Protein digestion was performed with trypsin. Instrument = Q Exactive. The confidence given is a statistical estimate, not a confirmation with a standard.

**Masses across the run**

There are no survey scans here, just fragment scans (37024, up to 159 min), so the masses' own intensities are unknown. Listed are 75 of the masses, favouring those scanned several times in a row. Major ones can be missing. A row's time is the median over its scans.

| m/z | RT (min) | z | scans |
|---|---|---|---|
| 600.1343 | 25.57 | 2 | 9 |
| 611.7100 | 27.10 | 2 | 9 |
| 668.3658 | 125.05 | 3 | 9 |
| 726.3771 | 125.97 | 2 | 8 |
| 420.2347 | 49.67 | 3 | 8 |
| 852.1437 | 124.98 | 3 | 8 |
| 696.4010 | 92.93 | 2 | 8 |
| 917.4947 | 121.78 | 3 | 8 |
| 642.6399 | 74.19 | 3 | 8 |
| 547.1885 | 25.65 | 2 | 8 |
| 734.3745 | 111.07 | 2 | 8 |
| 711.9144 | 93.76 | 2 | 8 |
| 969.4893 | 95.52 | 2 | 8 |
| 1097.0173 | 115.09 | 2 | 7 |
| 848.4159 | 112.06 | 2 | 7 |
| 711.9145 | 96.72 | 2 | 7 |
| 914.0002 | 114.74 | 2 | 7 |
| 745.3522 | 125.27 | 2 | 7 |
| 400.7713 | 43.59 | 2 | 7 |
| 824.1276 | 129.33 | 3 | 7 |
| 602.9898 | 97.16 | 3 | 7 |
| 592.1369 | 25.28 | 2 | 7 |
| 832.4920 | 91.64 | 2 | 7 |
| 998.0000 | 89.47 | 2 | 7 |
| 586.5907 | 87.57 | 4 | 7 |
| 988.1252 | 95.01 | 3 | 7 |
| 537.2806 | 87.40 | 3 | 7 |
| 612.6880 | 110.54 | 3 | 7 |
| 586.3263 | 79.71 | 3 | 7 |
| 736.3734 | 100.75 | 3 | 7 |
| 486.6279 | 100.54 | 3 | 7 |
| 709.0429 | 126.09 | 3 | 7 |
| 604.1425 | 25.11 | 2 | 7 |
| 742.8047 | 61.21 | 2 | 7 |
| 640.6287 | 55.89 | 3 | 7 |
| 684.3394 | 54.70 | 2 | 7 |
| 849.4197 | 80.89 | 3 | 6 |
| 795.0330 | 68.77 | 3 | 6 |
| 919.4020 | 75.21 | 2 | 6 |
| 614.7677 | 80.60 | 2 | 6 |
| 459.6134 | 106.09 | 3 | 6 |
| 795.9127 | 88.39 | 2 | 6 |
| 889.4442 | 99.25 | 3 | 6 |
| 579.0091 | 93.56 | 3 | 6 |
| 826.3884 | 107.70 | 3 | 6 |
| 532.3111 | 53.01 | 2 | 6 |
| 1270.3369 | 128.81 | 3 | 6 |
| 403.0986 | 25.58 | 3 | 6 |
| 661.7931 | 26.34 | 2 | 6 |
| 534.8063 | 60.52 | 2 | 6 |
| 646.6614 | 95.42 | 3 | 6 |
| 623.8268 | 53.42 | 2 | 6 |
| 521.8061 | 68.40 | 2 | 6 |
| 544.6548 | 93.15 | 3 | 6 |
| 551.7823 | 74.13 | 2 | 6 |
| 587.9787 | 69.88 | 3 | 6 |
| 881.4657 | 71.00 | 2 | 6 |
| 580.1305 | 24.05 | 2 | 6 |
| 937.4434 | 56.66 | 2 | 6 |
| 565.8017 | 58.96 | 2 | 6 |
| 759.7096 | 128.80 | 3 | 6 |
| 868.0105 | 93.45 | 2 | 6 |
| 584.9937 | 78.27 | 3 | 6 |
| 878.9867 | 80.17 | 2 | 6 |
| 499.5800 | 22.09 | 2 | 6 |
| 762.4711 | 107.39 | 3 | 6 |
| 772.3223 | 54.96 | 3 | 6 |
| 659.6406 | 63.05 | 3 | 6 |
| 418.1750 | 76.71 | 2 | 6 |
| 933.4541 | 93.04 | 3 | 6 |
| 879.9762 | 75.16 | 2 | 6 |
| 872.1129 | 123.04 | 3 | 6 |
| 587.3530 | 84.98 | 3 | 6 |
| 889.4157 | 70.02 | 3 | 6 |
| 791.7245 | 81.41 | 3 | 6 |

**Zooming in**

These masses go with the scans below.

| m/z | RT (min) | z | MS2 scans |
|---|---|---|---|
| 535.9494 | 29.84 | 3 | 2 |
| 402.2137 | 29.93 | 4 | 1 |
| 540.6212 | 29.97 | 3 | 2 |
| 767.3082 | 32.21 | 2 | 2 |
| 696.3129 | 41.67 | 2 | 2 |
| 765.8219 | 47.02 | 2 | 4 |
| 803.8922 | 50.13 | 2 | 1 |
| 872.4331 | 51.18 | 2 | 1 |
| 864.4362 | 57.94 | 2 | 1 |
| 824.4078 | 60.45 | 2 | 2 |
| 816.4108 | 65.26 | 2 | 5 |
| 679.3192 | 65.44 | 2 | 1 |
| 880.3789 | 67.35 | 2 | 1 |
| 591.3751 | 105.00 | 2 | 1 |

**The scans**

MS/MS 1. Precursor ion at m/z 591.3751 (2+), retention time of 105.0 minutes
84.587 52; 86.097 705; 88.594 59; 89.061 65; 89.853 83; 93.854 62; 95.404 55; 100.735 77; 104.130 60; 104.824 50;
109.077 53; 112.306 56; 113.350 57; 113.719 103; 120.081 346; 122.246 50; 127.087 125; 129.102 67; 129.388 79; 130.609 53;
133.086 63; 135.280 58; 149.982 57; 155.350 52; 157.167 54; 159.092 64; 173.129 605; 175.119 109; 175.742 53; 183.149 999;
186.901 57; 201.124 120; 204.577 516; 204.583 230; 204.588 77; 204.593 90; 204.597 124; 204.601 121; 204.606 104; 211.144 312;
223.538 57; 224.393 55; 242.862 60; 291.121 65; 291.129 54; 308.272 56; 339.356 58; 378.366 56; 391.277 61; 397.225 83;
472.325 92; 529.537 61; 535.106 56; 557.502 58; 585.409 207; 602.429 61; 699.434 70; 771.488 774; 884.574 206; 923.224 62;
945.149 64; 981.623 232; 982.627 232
First choice: SIPIWLLLAR (confidence 95%)
Fragment annotation: 175.119 y1 | 472.325 y4 | 585.409 y5 | 771.488 y6 | 884.574 y7 | 981.623 y8 | 201.124 b2 | 173.129 a2 | 397.225 int(PIW) | 86.097 Imm-L/I | 159.092 Imm-W | 982.627 y8 M+1

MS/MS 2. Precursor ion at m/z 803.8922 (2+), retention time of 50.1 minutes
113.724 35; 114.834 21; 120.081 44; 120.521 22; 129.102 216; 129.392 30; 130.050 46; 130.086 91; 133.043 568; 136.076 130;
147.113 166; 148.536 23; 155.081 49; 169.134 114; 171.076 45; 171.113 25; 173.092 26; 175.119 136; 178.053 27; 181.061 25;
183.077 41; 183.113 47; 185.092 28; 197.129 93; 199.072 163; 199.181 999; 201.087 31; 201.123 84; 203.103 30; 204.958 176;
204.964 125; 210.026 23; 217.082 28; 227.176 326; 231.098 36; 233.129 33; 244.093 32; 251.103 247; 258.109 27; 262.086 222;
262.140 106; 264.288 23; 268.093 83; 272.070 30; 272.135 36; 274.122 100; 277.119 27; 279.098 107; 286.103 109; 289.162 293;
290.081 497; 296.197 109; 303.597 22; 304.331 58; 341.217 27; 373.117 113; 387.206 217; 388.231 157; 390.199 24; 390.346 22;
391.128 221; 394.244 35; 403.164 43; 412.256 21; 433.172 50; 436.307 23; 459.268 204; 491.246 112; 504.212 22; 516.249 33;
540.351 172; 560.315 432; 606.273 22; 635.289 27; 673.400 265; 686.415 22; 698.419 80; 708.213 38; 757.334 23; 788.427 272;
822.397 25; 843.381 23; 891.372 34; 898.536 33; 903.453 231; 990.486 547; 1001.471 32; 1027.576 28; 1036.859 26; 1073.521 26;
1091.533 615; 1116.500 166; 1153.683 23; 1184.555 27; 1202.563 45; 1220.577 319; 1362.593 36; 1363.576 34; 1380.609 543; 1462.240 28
First choice: IIC(cam)ETSDDITAVNR (confidence 99%)
Fragment annotation: 175.119 y1 | 289.162 y2 | 388.231 y3 | 459.268 y4 | 560.315 y5 | 673.400 y6 | 788.427 y7 | 903.453 y8 | 990.486 y9 | 1091.533 y10 | 1220.577 y11 | 1380.609 y12 | 227.176 b2 | 387.206 b3 | 516.249 b4 | 272.135 y2-NH3 | 1073.521 y10-H2O | 1202.563 y11-H2O | 1362.593 y12-H2O | 1363.576 y12-NH3 | 199.181 a2 | 155.081 int(TA-H2O) | 171.113 int(AV) | 173.092 int(TA) | 203.103 int(ET-CO) | 231.098 int(ET) | 262.086 int(C(cam)E-CO) | 272.070 int(C(cam)E-H2O) | 274.122 int(IC(cam)) | 290.081 int(C(cam)E) | 373.117 int(C(cam)ET-H2O) | 391.128 int(C(cam)ET) | 403.164 int(IC(cam)E) | 504.212 int(IC(cam)ET) | 133.043 Imm-C(cam)

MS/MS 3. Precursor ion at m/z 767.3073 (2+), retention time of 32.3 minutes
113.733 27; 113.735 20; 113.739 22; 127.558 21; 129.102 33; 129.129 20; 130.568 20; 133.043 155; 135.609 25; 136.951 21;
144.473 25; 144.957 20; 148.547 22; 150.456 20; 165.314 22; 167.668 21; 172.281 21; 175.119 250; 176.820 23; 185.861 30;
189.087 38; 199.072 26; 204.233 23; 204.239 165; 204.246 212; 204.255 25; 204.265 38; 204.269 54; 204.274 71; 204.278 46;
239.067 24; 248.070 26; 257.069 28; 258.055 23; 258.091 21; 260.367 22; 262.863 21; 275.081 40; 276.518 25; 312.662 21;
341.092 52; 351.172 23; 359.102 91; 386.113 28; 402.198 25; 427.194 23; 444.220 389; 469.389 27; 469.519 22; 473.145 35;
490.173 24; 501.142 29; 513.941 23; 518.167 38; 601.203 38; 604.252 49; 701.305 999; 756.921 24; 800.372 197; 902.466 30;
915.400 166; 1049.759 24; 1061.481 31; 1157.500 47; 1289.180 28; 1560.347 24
First choice: ESC(cam)NQDVPC(cam)PGDR (confidence 99%)
Fragment annotation: 175.119 y1 | 444.220 y4 | 604.252 y5 | 701.305 y6 | 800.372 y7 | 915.400 y8 | 1157.500 y10 | 427.194 y4-NH3 | 199.072 b2-H2O | 359.102 b3-H2O | 473.145 b4-H2O | 601.203 b5-H2O | 189.087 a2 | 248.070 int(SC(cam)) | 258.091 int(PC(cam)) | 275.081 int(C(cam)N) | 490.173 int(SC(cam)NQ) | 518.167 int(C(cam)NQD) | 133.043 Imm-C(cam)

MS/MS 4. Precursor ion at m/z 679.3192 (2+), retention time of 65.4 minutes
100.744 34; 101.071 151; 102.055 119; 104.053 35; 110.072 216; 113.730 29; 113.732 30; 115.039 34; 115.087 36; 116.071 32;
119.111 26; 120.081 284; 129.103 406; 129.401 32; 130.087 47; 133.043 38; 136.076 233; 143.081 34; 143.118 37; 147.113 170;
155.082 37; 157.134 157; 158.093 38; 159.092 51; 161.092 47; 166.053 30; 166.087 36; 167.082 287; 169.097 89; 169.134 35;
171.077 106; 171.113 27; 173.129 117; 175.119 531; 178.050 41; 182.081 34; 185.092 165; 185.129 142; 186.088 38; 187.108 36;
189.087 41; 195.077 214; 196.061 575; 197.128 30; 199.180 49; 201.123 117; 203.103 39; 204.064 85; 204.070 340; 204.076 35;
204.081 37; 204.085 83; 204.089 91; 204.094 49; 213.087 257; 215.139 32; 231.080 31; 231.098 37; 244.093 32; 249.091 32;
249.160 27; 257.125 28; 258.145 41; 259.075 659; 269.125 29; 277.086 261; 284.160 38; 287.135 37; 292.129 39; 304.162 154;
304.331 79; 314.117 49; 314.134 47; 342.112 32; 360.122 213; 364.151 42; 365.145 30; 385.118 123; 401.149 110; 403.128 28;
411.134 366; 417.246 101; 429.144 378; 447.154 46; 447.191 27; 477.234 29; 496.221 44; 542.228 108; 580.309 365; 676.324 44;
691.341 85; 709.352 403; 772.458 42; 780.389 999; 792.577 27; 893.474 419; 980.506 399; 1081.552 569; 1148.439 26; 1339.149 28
First choice: EM(ox)TSLAEYIER (confidence 99%)
Fragment annotation: 175.119 y1 | 304.162 y2 | 417.246 y3 | 580.309 y4 | 709.352 y5 | 780.389 y6 | 893.474 y7 | 980.506 y8 | 1081.552 y9 | 277.086 b2 | 158.093 y1-NH3 | 287.135 y2-NH3 | 691.341 y5-H2O | 213.087 b2-CH4SO | 259.075 b2-H2O | 314.134 b3-CH4SO | 360.122 b3-H2O | 447.154 b4-H2O | 102.055 a1 | 249.091 a2 | 157.134 int(LA-CO) | 161.092 int(TS-CO) | 171.077 int(TS-H2O) | 173.129 int(SL-CO) | 185.129 int(LA) | 189.087 int(TS) | 201.123 int(SL) | 364.151 int(AEY) | 477.234 int(LAEY) | 104.053 Imm-M | 136.076 Imm-Y

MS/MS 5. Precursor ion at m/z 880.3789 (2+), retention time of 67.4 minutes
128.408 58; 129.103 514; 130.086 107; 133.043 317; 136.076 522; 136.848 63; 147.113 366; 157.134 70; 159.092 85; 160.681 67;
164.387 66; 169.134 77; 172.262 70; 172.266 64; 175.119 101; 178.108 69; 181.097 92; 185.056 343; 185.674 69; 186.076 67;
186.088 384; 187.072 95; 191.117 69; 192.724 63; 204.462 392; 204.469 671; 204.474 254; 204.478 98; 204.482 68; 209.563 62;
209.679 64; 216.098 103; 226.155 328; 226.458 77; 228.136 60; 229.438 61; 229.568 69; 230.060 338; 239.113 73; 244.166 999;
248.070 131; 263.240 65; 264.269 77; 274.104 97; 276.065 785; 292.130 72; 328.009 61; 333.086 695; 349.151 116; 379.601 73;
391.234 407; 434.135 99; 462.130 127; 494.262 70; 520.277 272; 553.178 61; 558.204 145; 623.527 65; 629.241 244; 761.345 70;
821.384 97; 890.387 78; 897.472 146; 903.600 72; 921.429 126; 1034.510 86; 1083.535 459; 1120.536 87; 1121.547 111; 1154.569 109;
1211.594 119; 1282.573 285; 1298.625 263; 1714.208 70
First choice: C(cam)DGESGAGEYTIEFPK (confidence 99%)
Fragment annotation: 147.113 y1 | 244.166 y2 | 391.234 y3 | 520.277 y4 | 897.472 y7 | 1083.535 y9 | 1154.569 y10 | 1211.594 y11 | 1298.625 y12 | 276.065 b2 | 333.086 b3 | 462.130 b4 | 129.103 y1-H2O | 130.086 y1-NH3 | 226.155 y2-H2O | 133.043 a1 | 248.070 a2 | 434.135 a4 | 186.088 int(GAG) | 187.072 int(GE) | 216.098 int(SGA) | 274.104 int(GES) | 136.076 Imm-Y

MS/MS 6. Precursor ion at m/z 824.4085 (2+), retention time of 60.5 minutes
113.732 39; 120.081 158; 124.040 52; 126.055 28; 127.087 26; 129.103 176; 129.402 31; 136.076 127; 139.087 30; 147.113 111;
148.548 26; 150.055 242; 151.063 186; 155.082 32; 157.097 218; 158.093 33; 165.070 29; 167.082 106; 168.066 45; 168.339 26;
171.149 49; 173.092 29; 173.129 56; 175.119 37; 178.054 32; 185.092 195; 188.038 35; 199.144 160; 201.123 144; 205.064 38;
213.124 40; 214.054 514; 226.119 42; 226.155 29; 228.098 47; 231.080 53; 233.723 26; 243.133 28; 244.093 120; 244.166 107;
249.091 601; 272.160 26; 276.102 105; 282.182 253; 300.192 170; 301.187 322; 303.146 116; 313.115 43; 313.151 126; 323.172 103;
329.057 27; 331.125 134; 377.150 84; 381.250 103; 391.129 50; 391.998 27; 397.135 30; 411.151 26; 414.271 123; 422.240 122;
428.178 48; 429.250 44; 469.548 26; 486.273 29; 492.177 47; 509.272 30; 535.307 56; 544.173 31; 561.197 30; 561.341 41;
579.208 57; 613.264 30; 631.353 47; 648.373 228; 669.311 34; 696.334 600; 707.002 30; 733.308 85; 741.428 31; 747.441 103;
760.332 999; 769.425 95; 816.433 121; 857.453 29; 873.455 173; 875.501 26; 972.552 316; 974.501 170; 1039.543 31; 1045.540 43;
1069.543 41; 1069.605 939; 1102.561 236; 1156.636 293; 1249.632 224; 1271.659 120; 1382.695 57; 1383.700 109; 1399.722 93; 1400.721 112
First choice: TM(ox)QDSPPQVSFIGPK (confidence 99%)
Fragment annotation: 147.113 y1 | 244.166 y2 | 301.187 y3 | 414.271 y4 | 561.341 y5 | 648.373 y6 | 747.441 y7 | 875.501 y8 | 972.552 y9 | 1069.605 y10 | 535.307 y10(2+) | 1156.636 y11 | 1271.659 y12 | 1399.722 y13 | 249.091 b2 | 377.150 b3 | 492.177 b4 | 579.208 b5 | 129.103 y1-H2O | 226.155 y2-H2O | 429.250 y8-H2O(2+) | 1382.695 y13-NH3 | 185.092 b2-CH4SO | 231.080 b2-H2O | 313.151 b3-CH4SO | 428.178 b4-CH4SO | 561.197 b5-H2O | 313.115 int(QDS-H2O) | 323.172 int(PPQ) | 331.125 int(QDS) | 391.129 int(M(ox)QD) | 422.240 int(PPQV) | 509.272 int(PPQVS) | 120.081 Imm-F | 1400.721 y13 M+1

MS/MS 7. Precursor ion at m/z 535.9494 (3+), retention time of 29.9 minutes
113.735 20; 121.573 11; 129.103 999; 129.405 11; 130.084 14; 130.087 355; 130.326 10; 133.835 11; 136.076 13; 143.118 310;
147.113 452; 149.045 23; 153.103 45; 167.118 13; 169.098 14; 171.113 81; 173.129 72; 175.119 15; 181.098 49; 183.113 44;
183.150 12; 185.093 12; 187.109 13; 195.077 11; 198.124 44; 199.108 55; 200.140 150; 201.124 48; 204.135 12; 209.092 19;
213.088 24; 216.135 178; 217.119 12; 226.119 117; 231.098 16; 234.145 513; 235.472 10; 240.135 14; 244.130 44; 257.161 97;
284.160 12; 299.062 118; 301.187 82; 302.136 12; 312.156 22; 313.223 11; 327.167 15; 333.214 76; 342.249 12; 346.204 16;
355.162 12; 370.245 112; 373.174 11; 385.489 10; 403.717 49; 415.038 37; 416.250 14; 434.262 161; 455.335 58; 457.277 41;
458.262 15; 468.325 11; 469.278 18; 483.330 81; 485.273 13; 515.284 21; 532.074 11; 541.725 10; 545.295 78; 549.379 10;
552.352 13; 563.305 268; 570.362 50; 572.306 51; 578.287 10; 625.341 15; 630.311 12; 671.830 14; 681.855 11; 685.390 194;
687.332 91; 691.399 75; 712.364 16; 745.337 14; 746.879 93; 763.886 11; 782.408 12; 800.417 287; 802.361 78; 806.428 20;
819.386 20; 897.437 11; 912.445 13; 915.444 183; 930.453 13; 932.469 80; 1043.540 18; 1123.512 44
First choice: LGGKLSEDDKETVSK (confidence 99%)
Fragment annotation: 147.113 y1 | 234.145 y2 | 333.214 y3 | 434.262 y4 | 563.305 y5 | 691.399 y6 | 346.204 y6(2+) | 806.428 y7 | 403.717 y7(2+) | 746.879 y14(2+) | 171.113 b2 | 685.390 b7 | 800.417 b8 | 915.444 b9 | 1043.540 b10 | 129.103 y1-H2O | 130.087 y1-NH3 | 216.135 y2-H2O | 217.119 y2-NH3 | 416.250 y4-H2O | 545.295 y5-H2O | 153.103 b2-H2O | 782.408 b8-H2O | 897.437 b9-H2O | 578.287 b11-NH3(2+) | 143.118 a2 | 200.140 a3 | 169.098 int(VS-H2O) | 173.129 int(LS-CO) | 183.113 int(LS-H2O) | 187.109 int(VS) | 201.124 int(LS) | 213.088 int(ET-H2O) | 231.098 int(ET) | 244.130 int(DK) | 355.162 int(DKE-H2O) | 373.174 int(DKE) | 458.262 int(KLSE)

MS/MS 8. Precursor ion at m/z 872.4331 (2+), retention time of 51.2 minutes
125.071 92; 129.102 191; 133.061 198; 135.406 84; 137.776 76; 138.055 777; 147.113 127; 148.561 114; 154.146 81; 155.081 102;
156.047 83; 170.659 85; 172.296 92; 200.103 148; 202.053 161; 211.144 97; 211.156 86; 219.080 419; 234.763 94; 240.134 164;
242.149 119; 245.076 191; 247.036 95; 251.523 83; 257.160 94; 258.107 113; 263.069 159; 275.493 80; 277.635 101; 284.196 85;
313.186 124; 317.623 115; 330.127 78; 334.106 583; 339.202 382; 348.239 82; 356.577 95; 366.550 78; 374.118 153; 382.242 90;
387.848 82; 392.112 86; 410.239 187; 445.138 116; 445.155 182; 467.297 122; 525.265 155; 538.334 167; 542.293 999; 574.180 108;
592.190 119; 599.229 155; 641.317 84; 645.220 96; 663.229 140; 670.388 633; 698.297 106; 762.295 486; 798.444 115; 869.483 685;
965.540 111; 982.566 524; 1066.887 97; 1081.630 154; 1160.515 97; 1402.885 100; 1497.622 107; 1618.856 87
First choice: AM(ox)DEEAVIAQKPLQAN (confidence 99%)
Fragment annotation: 133.061 y1 | 542.293 y5 | 670.388 y6 | 798.444 y7 | 869.483 y8 | 982.566 y9 | 1081.630 y10 | 219.080 b2 | 334.106 b3 | 592.190 b5 | 663.229 b6 | 762.295 b7 | 525.265 y5-NH3 | 965.540 y9-NH3 | 155.081 b2-CH4SO | 445.138 b4-H2O | 574.180 b5-H2O | 599.229 b6-CH4SO | 645.220 b6-H2O | 698.297 b7-CH4SO | 200.103 int(AQ) | 211.144 int(PL) | 242.149 int(LQ) | 245.076 int(DE) | 257.160 int(QK) | 263.069 int(M(ox)D) | 284.196 int(AVI) | 313.186 int(IAQ) | 330.127 int(EEA) | 339.202 int(PLQ) | 374.118 int(DEE) | 392.112 int(M(ox)DE) | 410.239 int(PLQA) | 445.155 int(DEEA) | 467.297 int(QKPL)

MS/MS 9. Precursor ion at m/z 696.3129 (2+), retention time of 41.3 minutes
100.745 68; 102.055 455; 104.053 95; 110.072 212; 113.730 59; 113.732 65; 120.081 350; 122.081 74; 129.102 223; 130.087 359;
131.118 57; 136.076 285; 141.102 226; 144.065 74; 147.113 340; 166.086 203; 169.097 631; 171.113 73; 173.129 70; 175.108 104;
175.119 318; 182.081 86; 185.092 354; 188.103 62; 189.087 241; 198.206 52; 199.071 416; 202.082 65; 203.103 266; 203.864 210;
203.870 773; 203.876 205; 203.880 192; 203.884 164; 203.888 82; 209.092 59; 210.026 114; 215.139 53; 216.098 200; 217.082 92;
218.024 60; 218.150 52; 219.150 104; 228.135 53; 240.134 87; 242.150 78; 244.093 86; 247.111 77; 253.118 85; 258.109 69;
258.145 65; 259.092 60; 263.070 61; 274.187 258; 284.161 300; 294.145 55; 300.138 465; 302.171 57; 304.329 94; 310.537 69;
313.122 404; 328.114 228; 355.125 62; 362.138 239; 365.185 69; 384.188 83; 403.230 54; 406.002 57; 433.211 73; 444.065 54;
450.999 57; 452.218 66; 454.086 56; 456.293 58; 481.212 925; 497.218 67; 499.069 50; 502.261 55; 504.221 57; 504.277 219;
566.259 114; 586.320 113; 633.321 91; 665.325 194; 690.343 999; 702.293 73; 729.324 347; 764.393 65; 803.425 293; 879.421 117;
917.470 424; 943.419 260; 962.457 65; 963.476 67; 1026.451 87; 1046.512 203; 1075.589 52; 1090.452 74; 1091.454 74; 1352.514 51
First choice: no confident match

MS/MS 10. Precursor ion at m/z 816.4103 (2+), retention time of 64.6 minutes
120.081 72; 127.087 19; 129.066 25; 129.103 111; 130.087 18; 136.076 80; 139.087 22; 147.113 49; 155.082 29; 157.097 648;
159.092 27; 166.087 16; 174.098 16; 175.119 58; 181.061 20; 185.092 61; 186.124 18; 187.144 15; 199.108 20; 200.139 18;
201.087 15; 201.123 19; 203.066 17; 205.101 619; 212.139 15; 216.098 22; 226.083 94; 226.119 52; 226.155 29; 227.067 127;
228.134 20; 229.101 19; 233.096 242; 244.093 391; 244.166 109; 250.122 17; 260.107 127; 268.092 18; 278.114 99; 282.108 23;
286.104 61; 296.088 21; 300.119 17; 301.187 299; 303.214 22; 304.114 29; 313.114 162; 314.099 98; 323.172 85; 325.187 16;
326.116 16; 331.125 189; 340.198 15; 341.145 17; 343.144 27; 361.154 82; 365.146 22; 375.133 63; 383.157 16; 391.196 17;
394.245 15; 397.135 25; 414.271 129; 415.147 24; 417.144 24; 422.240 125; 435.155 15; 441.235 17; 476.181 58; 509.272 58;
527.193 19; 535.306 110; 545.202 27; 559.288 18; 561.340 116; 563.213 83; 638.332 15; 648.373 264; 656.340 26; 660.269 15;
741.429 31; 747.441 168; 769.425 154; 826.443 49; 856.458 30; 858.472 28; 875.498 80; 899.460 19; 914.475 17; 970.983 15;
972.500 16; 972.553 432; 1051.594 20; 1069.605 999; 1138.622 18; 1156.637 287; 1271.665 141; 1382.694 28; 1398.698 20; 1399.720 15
Relative to scan 6, the neutral mass is about 16.00 Da lighter. Recurring here: scan 6's y7, y8, y9, y10, y10(2+), y11, y12 and y13. Moved by the same mass: that scan's b2 to 233.096, b3 to 361.154, b4 to 476.181, b5 to 563.213.
First choice: TMQDSPPQVSFIGPK (confidence 99%)
Fragment annotation: 147.113 y1 | 244.166 y2 | 301.187 y3 | 414.271 y4 | 561.340 y5 | 648.373 y6 | 747.441 y7 | 875.498 y8 | 972.553 y9 | 1069.605 y10 | 535.306 y10(2+) | 1156.637 y11 | 1271.665 y12 | 1399.720 y13 | 233.096 b2 | 361.154 b3 | 476.181 b4 | 563.213 b5 | 660.269 b6 | 129.103 y1-H2O | 130.087 y1-NH3 | 226.155 y2-H2O | 858.472 y8-NH3 | 1051.594 y10-H2O | 1138.622 y11-H2O | 1382.694 y13-NH3 | 343.144 b3-H2O | 545.202 b5-H2O | 205.101 a2 | 127.087 int(GP-CO) | 155.082 int(GP) | 157.097 int(SP-CO) | 185.092 int(SP) | 200.139 int(QV-CO) | 203.066 int(DS) | 216.098 int(QD-CO) | 226.119 int(PQ) | 228.134 int(QV) | 244.093 int(QD) | 260.107 int(MQ) | 282.108 int(DSP-H2O) | 300.119 int(DSP) | 313.114 int(QDS-H2O) | 323.172 int(PPQ) | 325.187 int(PQV) | 331.125 int(QDS) | 375.133 int(MQD) | 422.240 int(PPQV) | 509.272 int(PPQVS) | 559.288 int(PQVSF) | 656.340 int(PPQVSF) | 120.081 Imm-F

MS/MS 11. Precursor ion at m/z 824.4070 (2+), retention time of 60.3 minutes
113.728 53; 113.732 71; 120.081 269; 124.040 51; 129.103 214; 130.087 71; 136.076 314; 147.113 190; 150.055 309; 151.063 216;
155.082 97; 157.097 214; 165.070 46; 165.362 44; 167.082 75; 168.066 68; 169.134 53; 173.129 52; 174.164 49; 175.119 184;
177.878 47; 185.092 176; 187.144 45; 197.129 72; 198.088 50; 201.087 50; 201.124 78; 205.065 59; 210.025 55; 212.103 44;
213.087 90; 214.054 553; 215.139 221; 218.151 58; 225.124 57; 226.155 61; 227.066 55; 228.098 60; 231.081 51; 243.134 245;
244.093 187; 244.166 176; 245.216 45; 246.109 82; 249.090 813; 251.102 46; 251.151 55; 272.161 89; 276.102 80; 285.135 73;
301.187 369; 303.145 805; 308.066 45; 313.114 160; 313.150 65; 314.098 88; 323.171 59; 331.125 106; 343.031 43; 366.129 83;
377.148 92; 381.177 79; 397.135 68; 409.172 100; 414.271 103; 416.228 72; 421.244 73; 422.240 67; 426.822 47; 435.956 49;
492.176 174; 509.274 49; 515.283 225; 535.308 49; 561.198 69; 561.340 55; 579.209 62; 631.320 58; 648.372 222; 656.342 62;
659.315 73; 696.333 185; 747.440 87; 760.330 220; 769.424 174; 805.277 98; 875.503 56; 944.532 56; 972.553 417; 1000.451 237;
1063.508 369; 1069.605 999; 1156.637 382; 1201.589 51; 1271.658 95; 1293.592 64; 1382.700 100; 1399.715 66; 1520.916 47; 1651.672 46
Same precursor as scan 6 and at about the same time. Recurring here: scan 6's y7, y8, y9, y10, y10(2+), y11, y12 and y13.
First choice: TM(ox)QDSPPQVSFIGPK (confidence 99%)
Fragment annotation: 147.113 y1 | 244.166 y2 | 301.187 y3 | 414.271 y4 | 561.340 y5 | 648.372 y6 | 747.440 y7 | 875.503 y8 | 972.553 y9 | 1069.605 y10 | 535.308 y10(2+) | 1156.637 y11 | 1271.658 y12 | 1399.715 y13 | 249.090 b2 | 377.148 b3 | 492.176 b4 | 579.209 b5 | 1000.451 b9 | 129.103 y1-H2O | 130.087 y1-NH3 | 226.155 y2-H2O | 1382.700 y13-NH3 | 185.092 b2-CH4SO | 231.081 b2-H2O | 313.150 b3-CH4SO | 561.198 b5-H2O | 313.114 int(QDS-H2O) | 323.171 int(PPQ) | 331.125 int(QDS) | 422.240 int(PPQV) | 509.274 int(PPQVS) | 656.342 int(PPQVSF) | 120.081 Imm-F

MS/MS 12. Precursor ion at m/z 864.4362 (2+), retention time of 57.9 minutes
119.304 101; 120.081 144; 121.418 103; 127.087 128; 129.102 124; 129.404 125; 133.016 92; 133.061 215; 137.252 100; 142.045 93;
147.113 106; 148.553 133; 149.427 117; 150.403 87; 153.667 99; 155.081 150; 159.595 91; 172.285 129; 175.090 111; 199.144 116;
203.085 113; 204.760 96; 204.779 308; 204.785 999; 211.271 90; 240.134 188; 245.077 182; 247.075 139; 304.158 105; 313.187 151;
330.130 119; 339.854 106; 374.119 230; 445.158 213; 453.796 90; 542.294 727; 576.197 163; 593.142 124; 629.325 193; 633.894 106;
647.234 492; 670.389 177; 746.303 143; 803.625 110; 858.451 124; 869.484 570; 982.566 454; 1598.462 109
Compared with scan 8, the neutral mass is about 15.99 Da lighter. Shared peaks include scan 8's y1, y5, y6, y8 and y9. Shifted by that mass: scan 8's b2 to 203.085, b5 to 576.197, b6 to 647.234, b7 to 746.303.
First choice: AMDEEAVIAQKPLQAN (confidence 99%)
Fragment annotation: 133.061 y1 | 542.294 y5 | 670.389 y6 | 869.484 y8 | 982.566 y9 | 203.085 b2 | 576.197 b5 | 647.234 b6 | 746.303 b7 | 175.090 a2 | 313.187 int(IAQ) | 330.130 int(EEA) | 374.119 int(DEE) | 445.158 int(DEEA)

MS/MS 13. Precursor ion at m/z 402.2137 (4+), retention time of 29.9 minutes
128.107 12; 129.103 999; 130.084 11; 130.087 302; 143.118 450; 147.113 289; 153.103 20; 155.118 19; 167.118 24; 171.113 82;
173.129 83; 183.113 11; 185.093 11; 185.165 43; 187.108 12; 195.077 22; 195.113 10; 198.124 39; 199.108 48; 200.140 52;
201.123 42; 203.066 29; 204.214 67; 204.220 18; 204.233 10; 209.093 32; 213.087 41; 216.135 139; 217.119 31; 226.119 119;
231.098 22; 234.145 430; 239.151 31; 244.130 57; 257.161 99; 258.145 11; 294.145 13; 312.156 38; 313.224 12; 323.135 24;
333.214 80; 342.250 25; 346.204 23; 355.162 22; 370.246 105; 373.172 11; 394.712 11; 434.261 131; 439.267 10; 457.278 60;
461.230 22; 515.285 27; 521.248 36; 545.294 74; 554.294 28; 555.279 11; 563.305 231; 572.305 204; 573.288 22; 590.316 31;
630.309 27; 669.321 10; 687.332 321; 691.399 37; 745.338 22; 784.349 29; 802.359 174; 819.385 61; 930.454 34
Same neutral mass as scan 7, at another charge and at about the same time. The peaks in common include scan 7's b2, y1, y2, y3, y4, y5, y6 and y6(2+).
First choice: LGGKLSEDDKETVSK (confidence 99%)
Fragment annotation: 147.113 y1 | 234.145 y2 | 333.214 y3 | 434.261 y4 | 563.305 y5 | 691.399 y6 | 346.204 y6(2+) | 461.230 y8(2+) | 171.113 b2 | 129.103 y1-H2O | 130.087 y1-NH3 | 216.135 y2-H2O | 217.119 y2-NH3 | 545.294 y5-H2O | 394.712 y7-H2O(2+) | 153.103 b2-H2O | 143.118 a2 | 200.140 a3 | 173.129 int(LS-CO) | 183.113 int(LS-H2O) | 187.108 int(VS) | 201.123 int(LS) | 213.087 int(ET-H2O) | 231.098 int(ET) | 244.130 int(DK) | 258.145 int(KE) | 355.162 int(DKE-H2O) | 373.172 int(DKE)

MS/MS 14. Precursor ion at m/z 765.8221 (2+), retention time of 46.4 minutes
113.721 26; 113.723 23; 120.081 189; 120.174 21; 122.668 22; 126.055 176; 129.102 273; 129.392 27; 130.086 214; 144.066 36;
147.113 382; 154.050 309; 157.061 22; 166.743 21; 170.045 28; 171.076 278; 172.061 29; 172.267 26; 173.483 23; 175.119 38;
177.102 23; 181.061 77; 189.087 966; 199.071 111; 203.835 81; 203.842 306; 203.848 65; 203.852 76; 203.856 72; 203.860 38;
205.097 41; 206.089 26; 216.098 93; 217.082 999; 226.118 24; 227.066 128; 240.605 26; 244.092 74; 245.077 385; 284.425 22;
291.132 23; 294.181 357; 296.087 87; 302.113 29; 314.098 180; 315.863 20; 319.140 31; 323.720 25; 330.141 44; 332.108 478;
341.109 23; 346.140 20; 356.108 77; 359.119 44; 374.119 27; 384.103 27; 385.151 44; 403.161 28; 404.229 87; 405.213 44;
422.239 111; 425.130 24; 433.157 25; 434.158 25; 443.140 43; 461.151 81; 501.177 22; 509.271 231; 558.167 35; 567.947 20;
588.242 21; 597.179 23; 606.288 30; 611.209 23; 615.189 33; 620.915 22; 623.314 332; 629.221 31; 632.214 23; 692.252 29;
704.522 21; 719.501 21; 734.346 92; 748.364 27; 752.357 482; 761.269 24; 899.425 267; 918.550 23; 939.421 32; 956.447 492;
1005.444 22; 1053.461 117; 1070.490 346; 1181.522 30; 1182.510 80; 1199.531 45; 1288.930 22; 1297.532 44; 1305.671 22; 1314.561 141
First choice: SEDENGFENSQFK (confidence 99%)
Fragment annotation: 147.113 y1 | 294.181 y2 | 422.239 y3 | 509.271 y4 | 623.314 y5 | 752.357 y6 | 899.425 y7 | 956.447 y8 | 1070.490 y9 | 1199.531 y10 | 1314.561 y11 | 217.082 b2 | 332.108 b3 | 461.151 b4 | 632.214 b6 | 129.102 y1-H2O | 130.086 y1-NH3 | 404.229 y3-H2O | 405.213 y3-NH3 | 606.288 y5-NH3 | 734.346 y6-H2O | 939.421 y8-NH3 | 1053.461 y9-NH3 | 1181.522 y10-H2O | 1182.510 y10-NH3 | 1297.532 y11-NH3 | 199.071 b2-H2O | 314.098 b3-H2O | 443.140 b4-H2O | 558.167 b5-NH3 | 615.189 b6-NH3 | 761.269 b7-H2O | 189.087 a2 | 433.157 a4 | 177.102 int(GF-CO) | 205.097 int(GF) | 216.098 int(SQ) | 227.066 int(ED-H2O) | 244.092 int(EN) | 245.077 int(ED) | 319.140 int(NGF) | 330.141 int(NSQ) | 341.109 int(DEN-H2O) | 356.108 int(EDE-H2O) | 359.119 int(DEN) | 374.119 int(EDE) | 120.081 Imm-F

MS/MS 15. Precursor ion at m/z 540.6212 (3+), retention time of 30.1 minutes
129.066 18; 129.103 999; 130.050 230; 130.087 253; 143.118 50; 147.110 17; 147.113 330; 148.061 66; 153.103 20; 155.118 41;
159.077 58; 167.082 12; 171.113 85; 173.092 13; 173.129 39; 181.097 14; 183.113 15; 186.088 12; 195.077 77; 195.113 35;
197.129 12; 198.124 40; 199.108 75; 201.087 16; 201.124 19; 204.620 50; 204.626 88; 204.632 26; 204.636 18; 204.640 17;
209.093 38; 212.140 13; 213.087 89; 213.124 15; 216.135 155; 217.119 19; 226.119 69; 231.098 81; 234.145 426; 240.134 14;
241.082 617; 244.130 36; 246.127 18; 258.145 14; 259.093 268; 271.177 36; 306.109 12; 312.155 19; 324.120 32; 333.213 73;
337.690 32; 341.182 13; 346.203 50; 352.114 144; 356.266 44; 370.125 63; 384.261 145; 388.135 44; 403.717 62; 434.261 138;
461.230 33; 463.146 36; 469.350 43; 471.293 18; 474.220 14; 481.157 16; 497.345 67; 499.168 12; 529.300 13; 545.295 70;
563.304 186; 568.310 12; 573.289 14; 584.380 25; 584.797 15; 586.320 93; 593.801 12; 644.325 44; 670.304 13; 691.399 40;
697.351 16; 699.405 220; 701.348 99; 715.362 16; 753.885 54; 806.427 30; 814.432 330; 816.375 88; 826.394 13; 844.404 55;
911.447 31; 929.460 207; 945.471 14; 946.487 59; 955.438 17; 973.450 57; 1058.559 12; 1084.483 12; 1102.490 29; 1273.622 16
Compared with scan 7, the neutral mass is about 14.02 Da heavier. Shared peaks include that scan's y2, y3, y4, y5, y6, y6(2+), y7 and y7(2+). Shifted by that mass, divided by the ion's charge: scan 7's b7 to 699.405, b8 to 814.432, b9 to 929.460, y14(2+) to 753.885.
First choice: LGGKLSE(me)DDKETVSK (confidence 60%) or LGGK(me)LSEDDKETVSK (confidence 25%) or anything else (confidence 15%)
Fragment annotation under the best match: 147.113 y1 | 234.145 y2 | 333.213 y3 | 434.261 y4 | 563.304 y5 | 691.399 y6 | 346.203 y6(2+) | 806.427 y7 | 403.717 y7(2+) | 461.230 y8(2+) | 753.885 y14(2+) | 171.113 b2 | 699.405 b7 | 814.432 b8 | 929.460 b9 | 593.801 b11(2+) | 644.325 b12(2+) | 129.103 y1-H2O | 130.087 y1-NH3 | 216.135 y2-H2O | 217.119 y2-NH3 | 545.295 y5-H2O | 337.690 y6-NH3(2+) | 153.103 b2-H2O | 911.447 b9-H2O | 584.797 b11-H2O(2+) | 143.118 a2 | 474.220 int(DKET)

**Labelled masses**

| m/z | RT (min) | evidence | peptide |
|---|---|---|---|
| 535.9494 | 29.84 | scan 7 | LGGKLSEDDKETVSK |
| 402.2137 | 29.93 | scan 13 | LGGKLSEDDKETVSK |
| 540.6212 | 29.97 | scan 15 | LGGKLSE(me)DDKETVSK (site uncertain) |
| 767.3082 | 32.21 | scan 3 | ESC(cam)NQDVPC(cam)PGDR |
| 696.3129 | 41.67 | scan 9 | no label |
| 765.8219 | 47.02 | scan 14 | SEDENGFENSQFK |
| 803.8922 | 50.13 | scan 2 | IIC(cam)ETSDDITAVNR |
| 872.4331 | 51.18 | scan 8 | AM(ox)DEEAVIAQKPLQAN |
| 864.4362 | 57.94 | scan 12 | AMDEEAVIAQKPLQAN |
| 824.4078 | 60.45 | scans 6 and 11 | TM(ox)QDSPPQVSFIGPK |
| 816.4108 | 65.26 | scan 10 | TMQDSPPQVSFIGPK |
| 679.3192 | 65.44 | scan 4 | EM(ox)TSLAEYIER |
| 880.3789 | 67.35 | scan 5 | C(cam)DGESGAGEYTIEFPK |
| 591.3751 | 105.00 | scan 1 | SIPIWLLLAR |